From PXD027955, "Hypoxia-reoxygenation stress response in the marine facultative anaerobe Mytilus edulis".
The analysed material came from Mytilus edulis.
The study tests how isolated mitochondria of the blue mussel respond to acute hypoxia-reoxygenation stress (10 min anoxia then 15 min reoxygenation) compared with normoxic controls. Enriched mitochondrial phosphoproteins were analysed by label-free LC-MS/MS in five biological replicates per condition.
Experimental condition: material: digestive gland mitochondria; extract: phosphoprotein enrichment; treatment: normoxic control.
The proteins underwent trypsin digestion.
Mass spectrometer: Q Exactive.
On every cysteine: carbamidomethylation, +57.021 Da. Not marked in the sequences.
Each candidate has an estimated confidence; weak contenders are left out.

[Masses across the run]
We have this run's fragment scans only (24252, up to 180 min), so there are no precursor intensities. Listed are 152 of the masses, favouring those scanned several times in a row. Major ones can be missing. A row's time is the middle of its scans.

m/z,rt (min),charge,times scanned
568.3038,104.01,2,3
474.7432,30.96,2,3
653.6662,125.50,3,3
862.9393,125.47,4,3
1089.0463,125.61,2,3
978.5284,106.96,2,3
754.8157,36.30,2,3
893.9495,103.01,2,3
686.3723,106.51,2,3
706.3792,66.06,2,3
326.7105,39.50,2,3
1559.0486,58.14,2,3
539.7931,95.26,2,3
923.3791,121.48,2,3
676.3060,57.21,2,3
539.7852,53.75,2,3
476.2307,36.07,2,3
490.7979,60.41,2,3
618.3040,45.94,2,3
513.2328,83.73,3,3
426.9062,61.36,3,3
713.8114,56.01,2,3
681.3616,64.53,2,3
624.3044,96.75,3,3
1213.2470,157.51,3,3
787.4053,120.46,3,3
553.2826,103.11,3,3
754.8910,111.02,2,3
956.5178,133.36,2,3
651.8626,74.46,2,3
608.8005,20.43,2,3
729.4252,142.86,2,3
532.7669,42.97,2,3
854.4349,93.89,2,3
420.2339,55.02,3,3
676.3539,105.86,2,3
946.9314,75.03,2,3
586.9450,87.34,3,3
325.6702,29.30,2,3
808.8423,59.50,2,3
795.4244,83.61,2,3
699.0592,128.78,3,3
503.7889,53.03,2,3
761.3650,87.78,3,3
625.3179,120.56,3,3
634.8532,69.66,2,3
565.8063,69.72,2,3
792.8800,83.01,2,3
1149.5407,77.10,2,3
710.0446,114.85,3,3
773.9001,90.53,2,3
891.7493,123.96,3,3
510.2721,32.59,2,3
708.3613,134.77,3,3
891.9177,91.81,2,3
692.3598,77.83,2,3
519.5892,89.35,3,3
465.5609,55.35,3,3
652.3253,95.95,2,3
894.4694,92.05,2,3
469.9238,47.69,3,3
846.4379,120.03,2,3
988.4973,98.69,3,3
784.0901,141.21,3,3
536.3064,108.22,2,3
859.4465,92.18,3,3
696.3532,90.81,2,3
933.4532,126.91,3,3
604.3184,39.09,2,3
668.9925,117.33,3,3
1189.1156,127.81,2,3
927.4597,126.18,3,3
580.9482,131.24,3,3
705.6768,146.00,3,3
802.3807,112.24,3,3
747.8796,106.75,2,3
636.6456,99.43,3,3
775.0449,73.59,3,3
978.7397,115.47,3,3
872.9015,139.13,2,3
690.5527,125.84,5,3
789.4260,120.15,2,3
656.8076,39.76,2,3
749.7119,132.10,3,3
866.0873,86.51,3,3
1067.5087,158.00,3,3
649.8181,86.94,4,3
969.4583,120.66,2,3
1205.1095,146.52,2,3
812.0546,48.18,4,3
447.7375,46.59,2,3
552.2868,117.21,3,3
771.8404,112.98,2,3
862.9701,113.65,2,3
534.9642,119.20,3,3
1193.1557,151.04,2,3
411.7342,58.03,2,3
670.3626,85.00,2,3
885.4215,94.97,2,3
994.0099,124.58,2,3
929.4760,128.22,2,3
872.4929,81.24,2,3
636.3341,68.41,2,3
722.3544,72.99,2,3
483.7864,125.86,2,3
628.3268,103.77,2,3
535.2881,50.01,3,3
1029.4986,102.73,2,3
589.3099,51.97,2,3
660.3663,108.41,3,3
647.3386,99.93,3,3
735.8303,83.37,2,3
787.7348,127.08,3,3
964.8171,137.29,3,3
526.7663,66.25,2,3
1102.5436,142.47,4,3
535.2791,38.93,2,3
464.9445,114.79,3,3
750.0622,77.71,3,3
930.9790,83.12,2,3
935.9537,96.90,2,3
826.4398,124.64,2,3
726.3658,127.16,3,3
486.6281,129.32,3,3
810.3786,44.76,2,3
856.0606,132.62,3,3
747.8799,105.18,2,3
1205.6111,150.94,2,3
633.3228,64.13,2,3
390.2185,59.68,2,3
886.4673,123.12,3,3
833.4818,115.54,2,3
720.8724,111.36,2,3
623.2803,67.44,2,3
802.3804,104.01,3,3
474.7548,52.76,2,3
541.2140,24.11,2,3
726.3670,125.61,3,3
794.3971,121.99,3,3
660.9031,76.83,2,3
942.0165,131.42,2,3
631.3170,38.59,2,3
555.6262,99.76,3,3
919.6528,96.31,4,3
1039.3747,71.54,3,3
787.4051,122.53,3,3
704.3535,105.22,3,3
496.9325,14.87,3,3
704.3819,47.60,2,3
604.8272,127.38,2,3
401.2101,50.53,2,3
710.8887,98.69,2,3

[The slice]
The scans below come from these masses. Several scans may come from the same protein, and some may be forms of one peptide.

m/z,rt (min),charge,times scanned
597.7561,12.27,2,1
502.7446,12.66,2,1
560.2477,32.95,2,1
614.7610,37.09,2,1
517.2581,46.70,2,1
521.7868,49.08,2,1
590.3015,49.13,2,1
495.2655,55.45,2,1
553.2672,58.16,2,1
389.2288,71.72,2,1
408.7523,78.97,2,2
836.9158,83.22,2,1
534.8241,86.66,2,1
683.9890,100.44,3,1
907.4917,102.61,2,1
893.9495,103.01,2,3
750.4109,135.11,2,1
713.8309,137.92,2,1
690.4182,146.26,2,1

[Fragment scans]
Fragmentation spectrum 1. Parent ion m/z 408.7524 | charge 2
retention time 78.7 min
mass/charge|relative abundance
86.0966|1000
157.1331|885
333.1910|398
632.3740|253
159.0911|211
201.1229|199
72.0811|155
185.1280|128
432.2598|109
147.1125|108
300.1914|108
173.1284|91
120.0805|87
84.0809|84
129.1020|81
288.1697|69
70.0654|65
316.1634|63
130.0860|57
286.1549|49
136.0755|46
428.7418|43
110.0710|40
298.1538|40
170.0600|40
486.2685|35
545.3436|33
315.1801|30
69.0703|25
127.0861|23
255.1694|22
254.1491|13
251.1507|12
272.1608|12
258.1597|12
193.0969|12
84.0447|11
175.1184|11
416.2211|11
Top candidate: AISLVWK - likely, 75% / ALSIVWK - unlikely, 25%
What each peak is under the best match: 72.0811 (imm(V)), 84.0809 (imm(K-NH3)), 86.0966 (imm(L/I)), 129.1020 (y1-H2O), 130.0860 (y1-NH3), 147.1125 (y1), 157.1331 (a2), 159.0911 (imm(W)), 173.1284 (internal IS-CO), 185.1280 (b2), 201.1229 (internal IS), 254.1491 (b3-H2O), 258.1597 (internal VW-CO), 272.1608 (b3), 286.1549 (internal VW), 300.1914 (internal SLV), 315.1801 (y2-H2O), 316.1634 (y2-NH3), 333.1910 (y2), 432.2598 (y3), 486.2685 (internal SLVW), 545.3436 (y4), 632.3740 (y5)

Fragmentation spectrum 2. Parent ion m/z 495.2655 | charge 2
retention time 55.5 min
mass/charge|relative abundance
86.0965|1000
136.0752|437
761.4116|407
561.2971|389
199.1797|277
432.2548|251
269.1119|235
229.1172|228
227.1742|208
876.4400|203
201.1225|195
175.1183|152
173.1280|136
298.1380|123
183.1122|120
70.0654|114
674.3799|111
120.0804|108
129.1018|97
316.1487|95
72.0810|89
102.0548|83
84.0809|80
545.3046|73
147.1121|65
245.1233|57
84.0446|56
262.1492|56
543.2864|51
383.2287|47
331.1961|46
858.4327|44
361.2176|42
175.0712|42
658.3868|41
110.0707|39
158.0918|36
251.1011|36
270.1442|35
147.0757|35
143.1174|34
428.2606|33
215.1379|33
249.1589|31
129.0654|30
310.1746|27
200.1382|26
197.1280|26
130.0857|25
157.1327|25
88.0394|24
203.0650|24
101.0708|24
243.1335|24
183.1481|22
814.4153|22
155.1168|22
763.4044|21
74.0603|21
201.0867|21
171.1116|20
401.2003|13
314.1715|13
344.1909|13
Top candidate: LDSLEAVSR - confident, 99%
What each peak is: 72.0810 (imm(V)), 84.0446 (imm(E-H2O)), 86.0965 (imm(L/I)), 88.0394 (imm(D)), 102.0548 (imm(E)), 143.1174 (internal AV-CO), 158.0918 (y1-NH3), 171.1116 (internal AV), 175.0712 (internal DS-CO), 175.1183 (y1), 201.0867 (internal EA), 201.1225 (a2), 203.0650 (internal DS), 215.1379 (internal LE-CO), 229.1172 (b2), 243.1335 (internal LE), 245.1233 (y2-NH3), 262.1492 (y2), 298.1380 (b3-H2O), 314.1715 (internal LEA), 316.1487 (b3), 344.1909 (y3-NH3), 361.2176 (y3), 401.2003 (internal SLEA), 432.2548 (y4), 543.2864 (y5-H2O), 561.2971 (y5), 674.3799 (y6), 761.4116 (y7), 858.4327 (y8-H2O), 876.4400 (y8)

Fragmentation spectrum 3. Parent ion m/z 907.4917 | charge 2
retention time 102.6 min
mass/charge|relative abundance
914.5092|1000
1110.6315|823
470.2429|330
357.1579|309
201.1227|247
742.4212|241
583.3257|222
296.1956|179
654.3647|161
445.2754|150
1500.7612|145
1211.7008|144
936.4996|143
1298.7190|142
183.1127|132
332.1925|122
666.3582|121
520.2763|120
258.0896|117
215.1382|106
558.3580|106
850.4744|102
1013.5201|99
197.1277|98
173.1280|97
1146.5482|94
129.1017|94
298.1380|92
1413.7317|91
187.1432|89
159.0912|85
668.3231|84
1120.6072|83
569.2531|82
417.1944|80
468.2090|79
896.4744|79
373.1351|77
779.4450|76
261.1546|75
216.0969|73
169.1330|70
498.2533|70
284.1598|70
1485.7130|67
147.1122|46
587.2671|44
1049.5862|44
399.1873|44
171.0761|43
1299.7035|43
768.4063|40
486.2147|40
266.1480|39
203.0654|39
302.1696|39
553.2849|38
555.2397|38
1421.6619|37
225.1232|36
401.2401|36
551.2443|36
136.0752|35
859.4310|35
Top candidate: VTLSDSTPVPCVLLANK - confident, 99%
What each peak is: 129.1017 (y1-H2O), 147.1122 (y1), 169.1330 (internal PV-CO), 173.1280 (a2), 183.1127 (b2-H2O), 187.1432 (internal TL-CO), 197.1277 (internal PV), 201.1227 (b2), 203.0654 (internal SD), 215.1382 (internal TL), 258.0896 (internal PC), 261.1546 (y2), 284.1598 (internal TLS-H2O), 296.1956 (b3-H2O), 302.1696 (internal TLS), 332.1925 (y3), 357.1579 (internal VPC), 401.2401 (b4), 417.1944 (internal TLSD), 445.2754 (y4), 470.2429 (internal PCVL), 498.2533 (b5-H2O), 558.3580 (y5), 583.3257 (internal PCVLL), 654.3647 (internal PCVLLA), 666.3582 (internal PVPCVL), 914.5092 (y8), 1110.6315 (y10), 1298.7190 (y12), 1413.7317 (y13), 1500.7612 (y14)

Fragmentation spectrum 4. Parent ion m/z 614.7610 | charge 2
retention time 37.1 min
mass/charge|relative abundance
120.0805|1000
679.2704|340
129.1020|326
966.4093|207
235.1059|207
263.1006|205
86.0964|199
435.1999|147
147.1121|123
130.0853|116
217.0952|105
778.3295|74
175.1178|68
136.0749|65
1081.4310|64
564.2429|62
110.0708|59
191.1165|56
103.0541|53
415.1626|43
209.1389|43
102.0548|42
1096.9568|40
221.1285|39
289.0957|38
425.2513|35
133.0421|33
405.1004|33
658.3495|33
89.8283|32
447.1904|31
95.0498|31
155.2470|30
Top candidate: FDSTVDECQK - confident, 99%
What each peak is: 102.0548 (imm(E)), 120.0805 (imm(F)), 129.1020 (y1-H2O), 130.0853 (y1-NH3), 133.0421 (imm(C(cam))), 147.1121 (y1), 235.1059 (a2), 263.1006 (b2), 289.0957 (internal CQ), 435.1999 (y3), 564.2429 (y4), 679.2704 (y5), 778.3295 (y6), 966.4093 (y8), 1081.4310 (y9)

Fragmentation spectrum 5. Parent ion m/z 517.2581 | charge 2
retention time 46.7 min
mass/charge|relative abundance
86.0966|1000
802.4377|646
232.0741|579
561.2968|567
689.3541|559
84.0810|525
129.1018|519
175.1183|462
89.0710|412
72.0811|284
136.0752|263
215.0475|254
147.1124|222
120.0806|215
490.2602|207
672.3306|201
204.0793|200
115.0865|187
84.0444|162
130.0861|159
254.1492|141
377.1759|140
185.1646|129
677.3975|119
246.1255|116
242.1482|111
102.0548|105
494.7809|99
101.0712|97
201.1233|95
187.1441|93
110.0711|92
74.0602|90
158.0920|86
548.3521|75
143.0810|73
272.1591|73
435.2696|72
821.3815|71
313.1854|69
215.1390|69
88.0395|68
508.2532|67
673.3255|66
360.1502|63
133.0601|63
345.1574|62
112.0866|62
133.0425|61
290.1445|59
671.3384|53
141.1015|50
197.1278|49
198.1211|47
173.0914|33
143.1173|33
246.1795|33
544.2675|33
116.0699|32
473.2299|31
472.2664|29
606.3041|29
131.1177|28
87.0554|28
Top candidate: ACLQALSDR - confident, 99%
What each peak is: 84.0444 (imm(Q-NH3)), 86.0966 (imm(L/I)), 88.0395 (imm(D)), 101.0712 (imm(Q)), 112.0866 (imm(R-NH3)), 133.0425 (imm(C(cam))), 158.0920 (y1-NH3), 175.1183 (y1), 201.1233 (internal LS), 204.0793 (a2), 232.0741 (b2), 242.1482 (internal LQ), 254.1492 (internal ALS-H2O), 272.1591 (internal ALS), 290.1445 (y2), 313.1854 (internal LQA), 345.1574 (b3), 360.1502 (y3-NH3), 377.1759 (y3), 473.2299 (y4-NH3), 490.2602 (y4), 508.2532 (p-H2O(2+)), 544.2675 (y5-NH3), 561.2968 (y5), 671.3384 (y6-H2O), 672.3306 (y6-NH3), 689.3541 (y6), 802.4377 (y7)

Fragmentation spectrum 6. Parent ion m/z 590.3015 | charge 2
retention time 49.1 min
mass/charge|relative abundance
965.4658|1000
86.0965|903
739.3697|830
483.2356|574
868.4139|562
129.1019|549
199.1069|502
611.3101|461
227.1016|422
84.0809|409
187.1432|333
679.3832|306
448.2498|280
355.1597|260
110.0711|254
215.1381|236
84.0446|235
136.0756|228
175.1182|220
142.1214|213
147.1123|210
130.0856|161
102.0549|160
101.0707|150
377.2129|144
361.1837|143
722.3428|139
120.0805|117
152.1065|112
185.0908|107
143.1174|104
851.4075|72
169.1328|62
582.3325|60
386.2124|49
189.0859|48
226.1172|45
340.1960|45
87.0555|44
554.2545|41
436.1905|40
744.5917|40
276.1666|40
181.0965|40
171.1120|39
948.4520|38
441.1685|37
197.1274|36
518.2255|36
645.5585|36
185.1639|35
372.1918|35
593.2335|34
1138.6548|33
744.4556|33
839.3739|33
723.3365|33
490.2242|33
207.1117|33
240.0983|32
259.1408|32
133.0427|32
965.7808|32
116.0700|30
Top candidate: LTPEQYATTR - confident, 99%
What each peak is: 84.0446 (imm(E-H2O)), 86.0965 (imm(L/I)), 101.0707 (imm(Q)), 102.0549 (imm(E)), 136.0756 (imm(Y)), 171.1120 (internal TP-CO), 175.1182 (y1), 181.0965 (internal TP-H2O), 187.1432 (a2), 197.1274 (b2-H2O), 199.1069 (internal TP), 215.1381 (b2), 227.1016 (internal PE), 259.1408 (y2-NH3), 276.1666 (y2), 355.1597 (internal PEQ), 361.1837 (y6-H2O(2+)), 377.2129 (y3), 448.2498 (y4), 483.2356 (y8(2+)), 518.2255 (internal PEQY), 611.3101 (y5), 722.3428 (y6-NH3), 739.3697 (y6), 868.4139 (y7), 965.4658 (y8)

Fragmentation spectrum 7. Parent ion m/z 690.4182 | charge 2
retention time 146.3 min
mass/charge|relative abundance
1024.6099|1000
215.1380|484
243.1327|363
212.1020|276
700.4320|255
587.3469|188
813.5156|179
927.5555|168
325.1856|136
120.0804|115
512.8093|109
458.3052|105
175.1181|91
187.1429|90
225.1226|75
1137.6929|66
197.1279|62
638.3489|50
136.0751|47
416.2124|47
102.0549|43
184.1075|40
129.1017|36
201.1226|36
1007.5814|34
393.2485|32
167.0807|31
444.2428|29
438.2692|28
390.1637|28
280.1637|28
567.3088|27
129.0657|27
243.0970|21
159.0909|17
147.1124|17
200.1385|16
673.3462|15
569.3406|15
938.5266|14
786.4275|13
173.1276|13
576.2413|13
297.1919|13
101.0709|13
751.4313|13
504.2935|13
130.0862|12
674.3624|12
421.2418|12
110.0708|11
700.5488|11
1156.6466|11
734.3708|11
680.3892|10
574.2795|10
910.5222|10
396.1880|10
Top candidate: EIIPNILEAIVR - confident, 99%
What each peak is: 102.0549 (a1), 175.1181 (y1), 184.1075 (internal PN-CO), 212.1020 (internal PN), 215.1380 (a2), 225.1226 (b2-H2O), 243.1327 (b2), 325.1856 (internal IPN), 438.2692 (internal IIPN), 458.3052 (y4), 504.2935 (y9-NH3(2+)), 512.8093 (y9(2+)), 567.3088 (b5), 569.3406 (y5-H2O), 587.3469 (y5), 638.3489 (internal PNILEA), 680.3892 (b6), 700.4320 (y6), 813.5156 (y7), 910.5222 (y8-NH3), 927.5555 (y8), 1007.5814 (y9-NH3), 1024.6099 (y9), 1137.6929 (y10)

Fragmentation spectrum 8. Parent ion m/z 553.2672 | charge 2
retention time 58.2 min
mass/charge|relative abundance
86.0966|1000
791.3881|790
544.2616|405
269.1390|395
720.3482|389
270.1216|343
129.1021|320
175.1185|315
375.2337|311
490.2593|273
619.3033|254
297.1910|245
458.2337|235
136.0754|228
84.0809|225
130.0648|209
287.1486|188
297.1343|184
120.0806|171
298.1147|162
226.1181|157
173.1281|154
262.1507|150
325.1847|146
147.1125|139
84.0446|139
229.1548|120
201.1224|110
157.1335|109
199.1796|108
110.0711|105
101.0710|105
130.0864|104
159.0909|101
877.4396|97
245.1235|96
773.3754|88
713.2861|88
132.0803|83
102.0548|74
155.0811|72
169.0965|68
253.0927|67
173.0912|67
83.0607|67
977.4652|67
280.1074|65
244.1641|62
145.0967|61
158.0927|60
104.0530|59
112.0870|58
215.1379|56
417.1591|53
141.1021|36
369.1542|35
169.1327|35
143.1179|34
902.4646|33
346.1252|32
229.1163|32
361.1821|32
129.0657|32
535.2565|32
Top candidate: QWATEDISR - confident, 99%
What each peak is: 84.0446 (imm(E-H2O)), 86.0966 (imm(L/I)), 101.0710 (a1), 102.0548 (imm(E)), 112.0870 (imm(R-NH3)), 145.0967 (internal AT-CO), 155.0811 (internal AT-H2O), 158.0927 (y1-NH3), 159.0909 (imm(W)), 173.0912 (internal AT), 173.1281 (internal IS-CO), 175.1185 (y1), 201.1224 (internal IS), 229.1163 (internal DI), 245.1235 (y2-NH3), 262.1507 (y2), 287.1486 (a2), 297.1343 (b2-H2O), 298.1147 (b2-NH3), 346.1252 (internal TED), 369.1542 (b3-NH3), 375.2337 (y3), 417.1591 (internal ATED), 490.2593 (y4), 544.2616 (p-H2O(2+)), 619.3033 (y5), 713.2861 (b6-H2O), 720.3482 (y6), 773.3754 (y7-H2O), 791.3881 (y7), 977.4652 (y8)

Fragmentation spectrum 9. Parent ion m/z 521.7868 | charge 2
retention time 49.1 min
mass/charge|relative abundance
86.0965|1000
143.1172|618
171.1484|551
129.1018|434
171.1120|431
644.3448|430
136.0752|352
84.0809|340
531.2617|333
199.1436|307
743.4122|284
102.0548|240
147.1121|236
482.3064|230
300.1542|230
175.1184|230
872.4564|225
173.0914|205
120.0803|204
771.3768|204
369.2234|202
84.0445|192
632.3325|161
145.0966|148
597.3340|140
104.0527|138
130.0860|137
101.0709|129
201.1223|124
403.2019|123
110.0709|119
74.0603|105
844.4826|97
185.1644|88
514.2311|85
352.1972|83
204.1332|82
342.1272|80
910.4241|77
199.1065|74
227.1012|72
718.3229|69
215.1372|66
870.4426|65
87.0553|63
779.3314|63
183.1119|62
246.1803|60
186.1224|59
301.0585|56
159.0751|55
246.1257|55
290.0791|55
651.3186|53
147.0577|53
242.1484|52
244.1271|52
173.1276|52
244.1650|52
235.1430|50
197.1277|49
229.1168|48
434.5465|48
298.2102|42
Top candidate: GLEVIQNNR - confident, 99%
What each peak is: 84.0445 (imm(E-H2O)), 86.0965 (imm(L/I)), 87.0553 (imm(N)), 101.0709 (imm(Q)), 102.0548 (imm(E)), 143.1172 (a2), 171.1120 (b2), 175.1184 (y1), 300.1542 (b3), 403.2019 (y3), 514.2311 (y4-NH3), 531.2617 (y4), 644.3448 (y5), 743.4122 (y6), 872.4564 (y7)

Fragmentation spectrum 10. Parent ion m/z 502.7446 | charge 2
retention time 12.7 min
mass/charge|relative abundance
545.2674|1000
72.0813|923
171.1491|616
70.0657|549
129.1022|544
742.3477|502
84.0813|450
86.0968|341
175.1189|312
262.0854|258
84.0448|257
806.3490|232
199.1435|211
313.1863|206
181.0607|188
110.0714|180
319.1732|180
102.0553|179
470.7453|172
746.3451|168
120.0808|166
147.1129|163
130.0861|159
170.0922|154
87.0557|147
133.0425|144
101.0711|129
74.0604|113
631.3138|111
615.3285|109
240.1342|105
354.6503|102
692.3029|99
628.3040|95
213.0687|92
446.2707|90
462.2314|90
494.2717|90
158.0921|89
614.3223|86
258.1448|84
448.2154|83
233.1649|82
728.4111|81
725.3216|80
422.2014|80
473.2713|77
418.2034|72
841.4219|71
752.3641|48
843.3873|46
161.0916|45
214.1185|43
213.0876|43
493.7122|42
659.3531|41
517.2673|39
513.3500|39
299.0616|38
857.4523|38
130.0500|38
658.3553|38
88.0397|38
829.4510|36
Top candidate: VVNM(ox)PEGSR - confident, 99%
What each peak is: 70.0657 (imm(P)), 72.0813 (imm(V)), 84.0448 (imm(E-H2O)), 87.0557 (imm(N)), 102.0553 (imm(E)), 158.0921 (y1-NH3), 171.1491 (a2), 175.1189 (y1), 199.1435 (b2), 214.1185 (internal VN), 262.0854 (internal NM(ox)), 313.1863 (b3), 319.1732 (y3), 448.2154 (y4), 470.7453 (p-CH4SO(2+)), 545.2674 (y5), 628.3040 (y6-CH4SO), 692.3029 (y6), 725.3216 (b7-H2O), 742.3477 (y7-CH4SO), 806.3490 (y7), 841.4219 (y8-CH4SO)

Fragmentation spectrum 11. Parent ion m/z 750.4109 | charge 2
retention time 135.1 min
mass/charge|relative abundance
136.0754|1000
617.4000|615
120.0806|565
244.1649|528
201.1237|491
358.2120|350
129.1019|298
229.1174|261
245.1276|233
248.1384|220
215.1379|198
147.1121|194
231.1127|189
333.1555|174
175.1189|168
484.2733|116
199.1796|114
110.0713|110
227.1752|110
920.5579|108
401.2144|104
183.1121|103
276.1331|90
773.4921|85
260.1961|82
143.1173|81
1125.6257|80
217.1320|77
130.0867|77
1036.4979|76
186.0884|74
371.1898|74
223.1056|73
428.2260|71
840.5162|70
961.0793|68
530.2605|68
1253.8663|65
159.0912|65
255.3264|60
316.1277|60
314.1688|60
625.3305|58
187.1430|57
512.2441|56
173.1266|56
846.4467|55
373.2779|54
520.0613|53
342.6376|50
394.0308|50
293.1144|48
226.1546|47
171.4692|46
Top candidate: EVYSTFGVPFLLK - confident, 99%
What each peak is: 120.0806 (imm(F)), 129.1019 (y1-H2O), 130.0867 (y1-NH3), 136.0754 (imm(Y)), 147.1121 (y1), 199.1796 (internal LL-CO), 201.1237 (a2), 217.1320 (internal PF-CO), 227.1752 (internal LL), 229.1174 (b2), 245.1276 (internal PF), 260.1961 (y2), 358.2120 (internal PFL), 373.2779 (y3), 401.2144 (internal FGVP), 617.4000 (y5), 773.4921 (y7), 920.5579 (y8)

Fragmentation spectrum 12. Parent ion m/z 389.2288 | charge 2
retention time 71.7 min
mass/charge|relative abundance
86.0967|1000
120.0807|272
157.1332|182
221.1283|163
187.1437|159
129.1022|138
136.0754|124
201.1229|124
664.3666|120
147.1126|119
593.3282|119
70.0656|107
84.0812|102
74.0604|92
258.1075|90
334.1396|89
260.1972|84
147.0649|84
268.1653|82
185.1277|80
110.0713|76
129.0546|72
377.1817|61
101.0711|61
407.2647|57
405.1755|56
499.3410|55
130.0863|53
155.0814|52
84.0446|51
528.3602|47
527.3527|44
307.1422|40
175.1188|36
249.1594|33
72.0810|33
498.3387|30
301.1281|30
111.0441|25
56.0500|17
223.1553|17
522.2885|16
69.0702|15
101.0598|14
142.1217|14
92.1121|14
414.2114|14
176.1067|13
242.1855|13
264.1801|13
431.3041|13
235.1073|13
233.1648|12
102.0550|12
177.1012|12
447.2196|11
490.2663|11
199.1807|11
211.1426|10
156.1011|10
Top candidate: LAADFLK - probable, 95% / IAADFIK - unlikely, 5%
What each peak is under the best match: 84.0812 (imm(K-NH3)), 86.0967 (imm(L/I)), 120.0807 (imm(F)), 129.1022 (y1-H2O), 130.0863 (y1-NH3), 147.1126 (y1), 157.1332 (a2), 185.1277 (b2), 242.1855 (y2-H2O), 258.1075 (internal AAD), 260.1972 (y2), 334.1396 (internal ADF), 405.1755 (internal AADF), 407.2647 (y3), 447.2196 (internal ADFL), 522.2885 (y4), 593.3282 (y5), 664.3666 (y6)

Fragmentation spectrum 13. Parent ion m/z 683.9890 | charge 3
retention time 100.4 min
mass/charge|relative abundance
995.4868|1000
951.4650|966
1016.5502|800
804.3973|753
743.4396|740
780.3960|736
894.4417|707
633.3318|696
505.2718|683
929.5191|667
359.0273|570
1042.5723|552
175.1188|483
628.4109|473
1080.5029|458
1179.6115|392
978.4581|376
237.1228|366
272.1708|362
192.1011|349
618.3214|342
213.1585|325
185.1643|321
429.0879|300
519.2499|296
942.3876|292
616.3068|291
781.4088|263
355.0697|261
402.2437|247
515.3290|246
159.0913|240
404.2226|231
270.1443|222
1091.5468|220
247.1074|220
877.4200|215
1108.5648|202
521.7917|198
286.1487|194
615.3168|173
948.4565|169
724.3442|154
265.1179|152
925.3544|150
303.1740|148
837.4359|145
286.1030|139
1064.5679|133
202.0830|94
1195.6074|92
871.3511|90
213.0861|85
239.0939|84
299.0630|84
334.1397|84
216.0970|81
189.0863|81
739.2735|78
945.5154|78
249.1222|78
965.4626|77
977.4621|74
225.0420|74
Top candidate: YTEEFSNALTNFQTTQR - confident, 99%
What each peak is: 175.1188 (y1), 202.0830 (internal SN), 216.0970 (internal TN), 237.1228 (a2), 247.1074 (b2-H2O), 265.1179 (b2), 286.1487 (y2-NH3), 303.1740 (y2), 404.2226 (y3), 505.2718 (y4), 615.3168 (y5-H2O), 616.3068 (y5-NH3), 633.3318 (y5), 780.3960 (y6), 871.3511 (b7), 877.4200 (y7-NH3), 894.4417 (y7), 925.3544 (b8-NH3), 942.3876 (b8), 978.4581 (y8-NH3), 995.4868 (y8), 1091.5468 (y9-NH3), 1108.5648 (y9), 1179.6115 (y10)

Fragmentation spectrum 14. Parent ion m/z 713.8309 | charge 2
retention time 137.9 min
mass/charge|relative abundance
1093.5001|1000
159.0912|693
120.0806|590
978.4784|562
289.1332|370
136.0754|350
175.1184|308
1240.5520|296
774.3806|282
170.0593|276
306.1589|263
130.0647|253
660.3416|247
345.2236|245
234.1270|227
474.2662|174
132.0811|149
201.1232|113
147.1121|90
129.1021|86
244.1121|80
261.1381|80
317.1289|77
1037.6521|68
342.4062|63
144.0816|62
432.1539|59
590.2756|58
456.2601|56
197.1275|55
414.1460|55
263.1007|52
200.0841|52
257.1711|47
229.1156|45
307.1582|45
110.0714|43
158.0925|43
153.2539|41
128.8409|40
Top candidate: WFDGFNWEGLR - confident, 99%
What each peak is: 120.0806 (imm(F)), 158.0925 (y1-NH3), 159.0912 (imm(W)), 175.1184 (y1), 263.1007 (internal FD), 306.1589 (a2), 345.2236 (y3), 456.2601 (y4-H2O), 474.2662 (y4), 660.3416 (y5), 774.3806 (y6), 978.4784 (y8), 1093.5001 (y9), 1240.5520 (y10)

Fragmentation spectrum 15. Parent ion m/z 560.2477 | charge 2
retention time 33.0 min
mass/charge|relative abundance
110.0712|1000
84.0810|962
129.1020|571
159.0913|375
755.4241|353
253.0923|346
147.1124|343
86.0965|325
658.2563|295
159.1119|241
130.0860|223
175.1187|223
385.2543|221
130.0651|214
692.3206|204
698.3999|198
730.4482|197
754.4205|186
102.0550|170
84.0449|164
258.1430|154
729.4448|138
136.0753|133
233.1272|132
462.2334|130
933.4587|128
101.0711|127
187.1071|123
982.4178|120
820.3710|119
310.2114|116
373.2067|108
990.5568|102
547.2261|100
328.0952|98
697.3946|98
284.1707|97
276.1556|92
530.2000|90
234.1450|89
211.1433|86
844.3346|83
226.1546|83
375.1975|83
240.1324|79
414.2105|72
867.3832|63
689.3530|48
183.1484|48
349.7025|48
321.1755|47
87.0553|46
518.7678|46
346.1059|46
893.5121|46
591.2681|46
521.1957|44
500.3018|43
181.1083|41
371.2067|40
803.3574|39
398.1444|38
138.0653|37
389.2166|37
Top candidate: HDYNQWEK - confident, 99%
What each peak is: 84.0449 (imm(E-H2O)), 84.0810 (imm(K-NH3)), 87.0553 (imm(N)), 101.0711 (imm(Q)), 102.0550 (imm(E)), 110.0712 (imm(H)), 129.1020 (y1-H2O), 130.0860 (y1-NH3), 136.0753 (imm(Y)), 147.1124 (y1), 159.0913 (imm(W)), 253.0923 (b2), 258.1430 (y2-H2O), 276.1556 (y2), 398.1444 (b3-H2O), 462.2334 (y3), 521.1957 (internal DYNQ), 530.2000 (b4), 658.2563 (b5), 844.3346 (b6), 982.4178 (y7)

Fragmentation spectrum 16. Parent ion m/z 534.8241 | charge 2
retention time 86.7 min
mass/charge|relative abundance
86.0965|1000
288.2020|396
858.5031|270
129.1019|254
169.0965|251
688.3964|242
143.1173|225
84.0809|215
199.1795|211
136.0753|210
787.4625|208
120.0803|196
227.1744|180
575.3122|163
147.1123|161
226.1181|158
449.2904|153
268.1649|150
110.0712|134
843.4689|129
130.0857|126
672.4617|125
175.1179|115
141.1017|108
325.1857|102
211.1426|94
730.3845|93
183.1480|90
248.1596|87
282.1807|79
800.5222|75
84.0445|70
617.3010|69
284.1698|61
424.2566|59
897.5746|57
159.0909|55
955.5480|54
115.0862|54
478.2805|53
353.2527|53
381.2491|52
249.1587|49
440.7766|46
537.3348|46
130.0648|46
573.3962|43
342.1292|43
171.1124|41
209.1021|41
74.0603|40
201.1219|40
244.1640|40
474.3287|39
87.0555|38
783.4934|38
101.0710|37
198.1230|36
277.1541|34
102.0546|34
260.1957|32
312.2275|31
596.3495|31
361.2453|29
Top candidate: LPAVLTADLR - confident, 99%
What each peak is: 74.0603 (imm(T)), 86.0965 (imm(L/I)), 175.1179 (y1), 183.1480 (a2), 211.1426 (b2), 268.1649 (internal PAV), 282.1807 (b3), 288.2020 (y2), 353.2527 (a4), 381.2491 (b4), 478.2805 (y9(2+)), 575.3122 (y5), 688.3964 (y6), 787.4625 (y7), 858.5031 (y8), 955.5480 (y9)

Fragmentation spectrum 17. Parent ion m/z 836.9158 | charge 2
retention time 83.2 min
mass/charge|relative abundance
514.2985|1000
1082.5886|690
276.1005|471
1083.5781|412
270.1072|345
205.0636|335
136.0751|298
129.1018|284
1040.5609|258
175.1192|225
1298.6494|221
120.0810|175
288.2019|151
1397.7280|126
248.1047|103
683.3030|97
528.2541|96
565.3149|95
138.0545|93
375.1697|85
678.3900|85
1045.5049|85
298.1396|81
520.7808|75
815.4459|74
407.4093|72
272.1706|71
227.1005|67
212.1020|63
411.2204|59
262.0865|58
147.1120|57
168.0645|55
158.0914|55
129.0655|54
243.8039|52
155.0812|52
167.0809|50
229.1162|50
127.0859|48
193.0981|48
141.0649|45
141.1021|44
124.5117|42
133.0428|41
Top candidate: M(ox)GAVTDPSAVVDPELR - probable, 90%
What each peak is: 129.0655 (internal GA), 141.0649 (b2-CH4SO), 158.0914 (y1-NH3), 175.1192 (y1), 205.0636 (b2), 212.1020 (b3-CH4SO), 227.1005 (internal PE), 248.1047 (a3), 276.1005 (b3), 288.2019 (y2), 375.1697 (b4), 411.2204 (internal VVDP), 514.2985 (y4), 1082.5886 (y10), 1298.6494 (y12), 1397.7280 (y13)

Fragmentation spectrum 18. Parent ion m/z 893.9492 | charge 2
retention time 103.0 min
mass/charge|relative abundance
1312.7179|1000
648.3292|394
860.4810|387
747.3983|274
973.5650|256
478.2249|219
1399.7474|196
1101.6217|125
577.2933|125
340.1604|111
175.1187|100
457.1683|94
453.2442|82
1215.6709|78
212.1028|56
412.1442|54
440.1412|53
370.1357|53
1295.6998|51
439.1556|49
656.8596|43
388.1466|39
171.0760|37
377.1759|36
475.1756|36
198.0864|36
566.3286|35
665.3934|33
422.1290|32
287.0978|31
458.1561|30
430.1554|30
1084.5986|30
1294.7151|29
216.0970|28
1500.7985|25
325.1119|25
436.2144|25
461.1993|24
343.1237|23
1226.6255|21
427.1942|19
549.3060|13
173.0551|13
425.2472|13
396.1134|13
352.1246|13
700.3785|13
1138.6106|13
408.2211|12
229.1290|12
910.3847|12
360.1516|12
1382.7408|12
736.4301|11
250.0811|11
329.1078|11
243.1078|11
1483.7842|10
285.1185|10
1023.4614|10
Top candidate: unidentified

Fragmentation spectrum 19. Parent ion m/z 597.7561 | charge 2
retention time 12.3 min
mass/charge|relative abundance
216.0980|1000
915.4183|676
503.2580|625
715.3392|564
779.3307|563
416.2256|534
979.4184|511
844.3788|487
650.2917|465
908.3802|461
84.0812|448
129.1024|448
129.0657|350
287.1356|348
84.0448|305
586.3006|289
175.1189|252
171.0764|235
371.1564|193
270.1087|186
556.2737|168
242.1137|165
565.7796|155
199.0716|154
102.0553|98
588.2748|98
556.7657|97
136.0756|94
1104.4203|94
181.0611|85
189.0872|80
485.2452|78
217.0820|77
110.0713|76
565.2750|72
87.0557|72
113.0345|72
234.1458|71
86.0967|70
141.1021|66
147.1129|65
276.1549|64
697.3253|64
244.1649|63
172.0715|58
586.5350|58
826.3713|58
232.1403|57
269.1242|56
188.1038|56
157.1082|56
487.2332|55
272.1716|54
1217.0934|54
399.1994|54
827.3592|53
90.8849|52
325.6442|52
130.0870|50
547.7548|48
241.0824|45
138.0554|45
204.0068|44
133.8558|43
Top candidate: TNAEEM(ox)SPSGR - confident, 99%
What each peak is: 84.0448 (imm(E-H2O)), 87.0557 (imm(N)), 102.0553 (imm(E)), 157.1082 (y1-H2O), 175.1189 (y1), 188.1038 (a2), 199.0716 (b2-NH3), 216.0980 (b2), 232.1403 (y2), 242.1137 (internal PSG), 269.1242 (b3-H2O), 270.1087 (b3-NH3), 287.1356 (b3), 399.1994 (y4-NH3), 416.2256 (y4), 485.2452 (y5-H2O), 503.2580 (y5), 650.2917 (y6), 715.3392 (y7-CH4SO), 779.3307 (y7), 844.3788 (y8-CH4SO), 908.3802 (y8), 915.4183 (y9-CH4SO), 979.4184 (y9)

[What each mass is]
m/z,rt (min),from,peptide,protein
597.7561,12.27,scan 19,TNAEEM(ox)SPSGR,MTX (A0A8S3SPY8)
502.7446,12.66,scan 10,VVNM(ox)PEGSR,PSMD1 (A0A8S3U7V1)
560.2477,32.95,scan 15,HDYNQWEK,"Glucose dehydrogenase [FAD, quinone] (A0A8S3SND2)"
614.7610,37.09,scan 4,FDSTVDECQK,Hepatocyte growth factor receptor (A0A8S3PRS7)
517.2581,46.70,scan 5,ACLQALSDR,MTX (A0A8S3SPY8)
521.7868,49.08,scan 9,GLEVIQNNR,"Glucose dehydrogenase [FAD, quinone] (A0A8S3SND2)"
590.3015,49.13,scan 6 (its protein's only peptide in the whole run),LTPEQYATTR,Peptide-methionine (R)-S-oxide reductase (A0A8S3SM51) (rests on one peptide)
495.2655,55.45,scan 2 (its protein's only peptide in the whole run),LDSLEAVSR,Uncharacterized protein (A0A8S3SM10) (rests on one peptide)
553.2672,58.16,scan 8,QWATEDISR,glycogenin glucosyltransferase (A0A8S3R298)
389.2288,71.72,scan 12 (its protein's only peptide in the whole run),LAADFLK,aspartate transaminase (A0A8S3U0D9) (rests on one peptide)
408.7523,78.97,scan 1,AISLVWK (I or L uncertain),Succinate dehydrogenase [ubiquinone] cytochrome b small subunit (A0A8S3UMG8)
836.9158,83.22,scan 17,M(ox)GAVTDPSAVVDPELR,"a variant or close relative of Glucose dehydrogenase [FAD, quinone] (A0A8S3SND2)"
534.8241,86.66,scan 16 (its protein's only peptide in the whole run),LPAVLTADLR,Electron transfer flavoprotein subunit beta (A0A8S3QNU0) (rests on one peptide)
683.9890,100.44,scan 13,YTEEFSNALTNFQTTQR,STX7 (A0A8S3PSF1)
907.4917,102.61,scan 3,VTLSDSTPVPCVLLANK,Ras-related protein Rab (A0A8S3VDL1)
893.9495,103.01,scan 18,no label,-
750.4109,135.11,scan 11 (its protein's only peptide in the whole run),EVYSTFGVPFLLK,ubiquitinyl hydrolase 1 (A0A8S3RUN1) (rests on one peptide)
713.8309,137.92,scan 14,WFDGFNWEGLR,cGMP-dependent protein kinase (A0A8S3QXK2)
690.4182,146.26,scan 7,EIIPNILEAIVR,TIM44 (A0A8S3U6B7)

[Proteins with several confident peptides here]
- Scans 5 and 19: 2 peptides of MTX (MEDL_37030, A0A8S3SPY8). These scans cover residues 62-72 and 189-197 of its 261 residues.
- Scans 9, 15 and 17: 3 peptides of Glucose dehydrogenase [FAD, quinone] (MEDL_35657, A0A8S3SND2) or of its close relatives.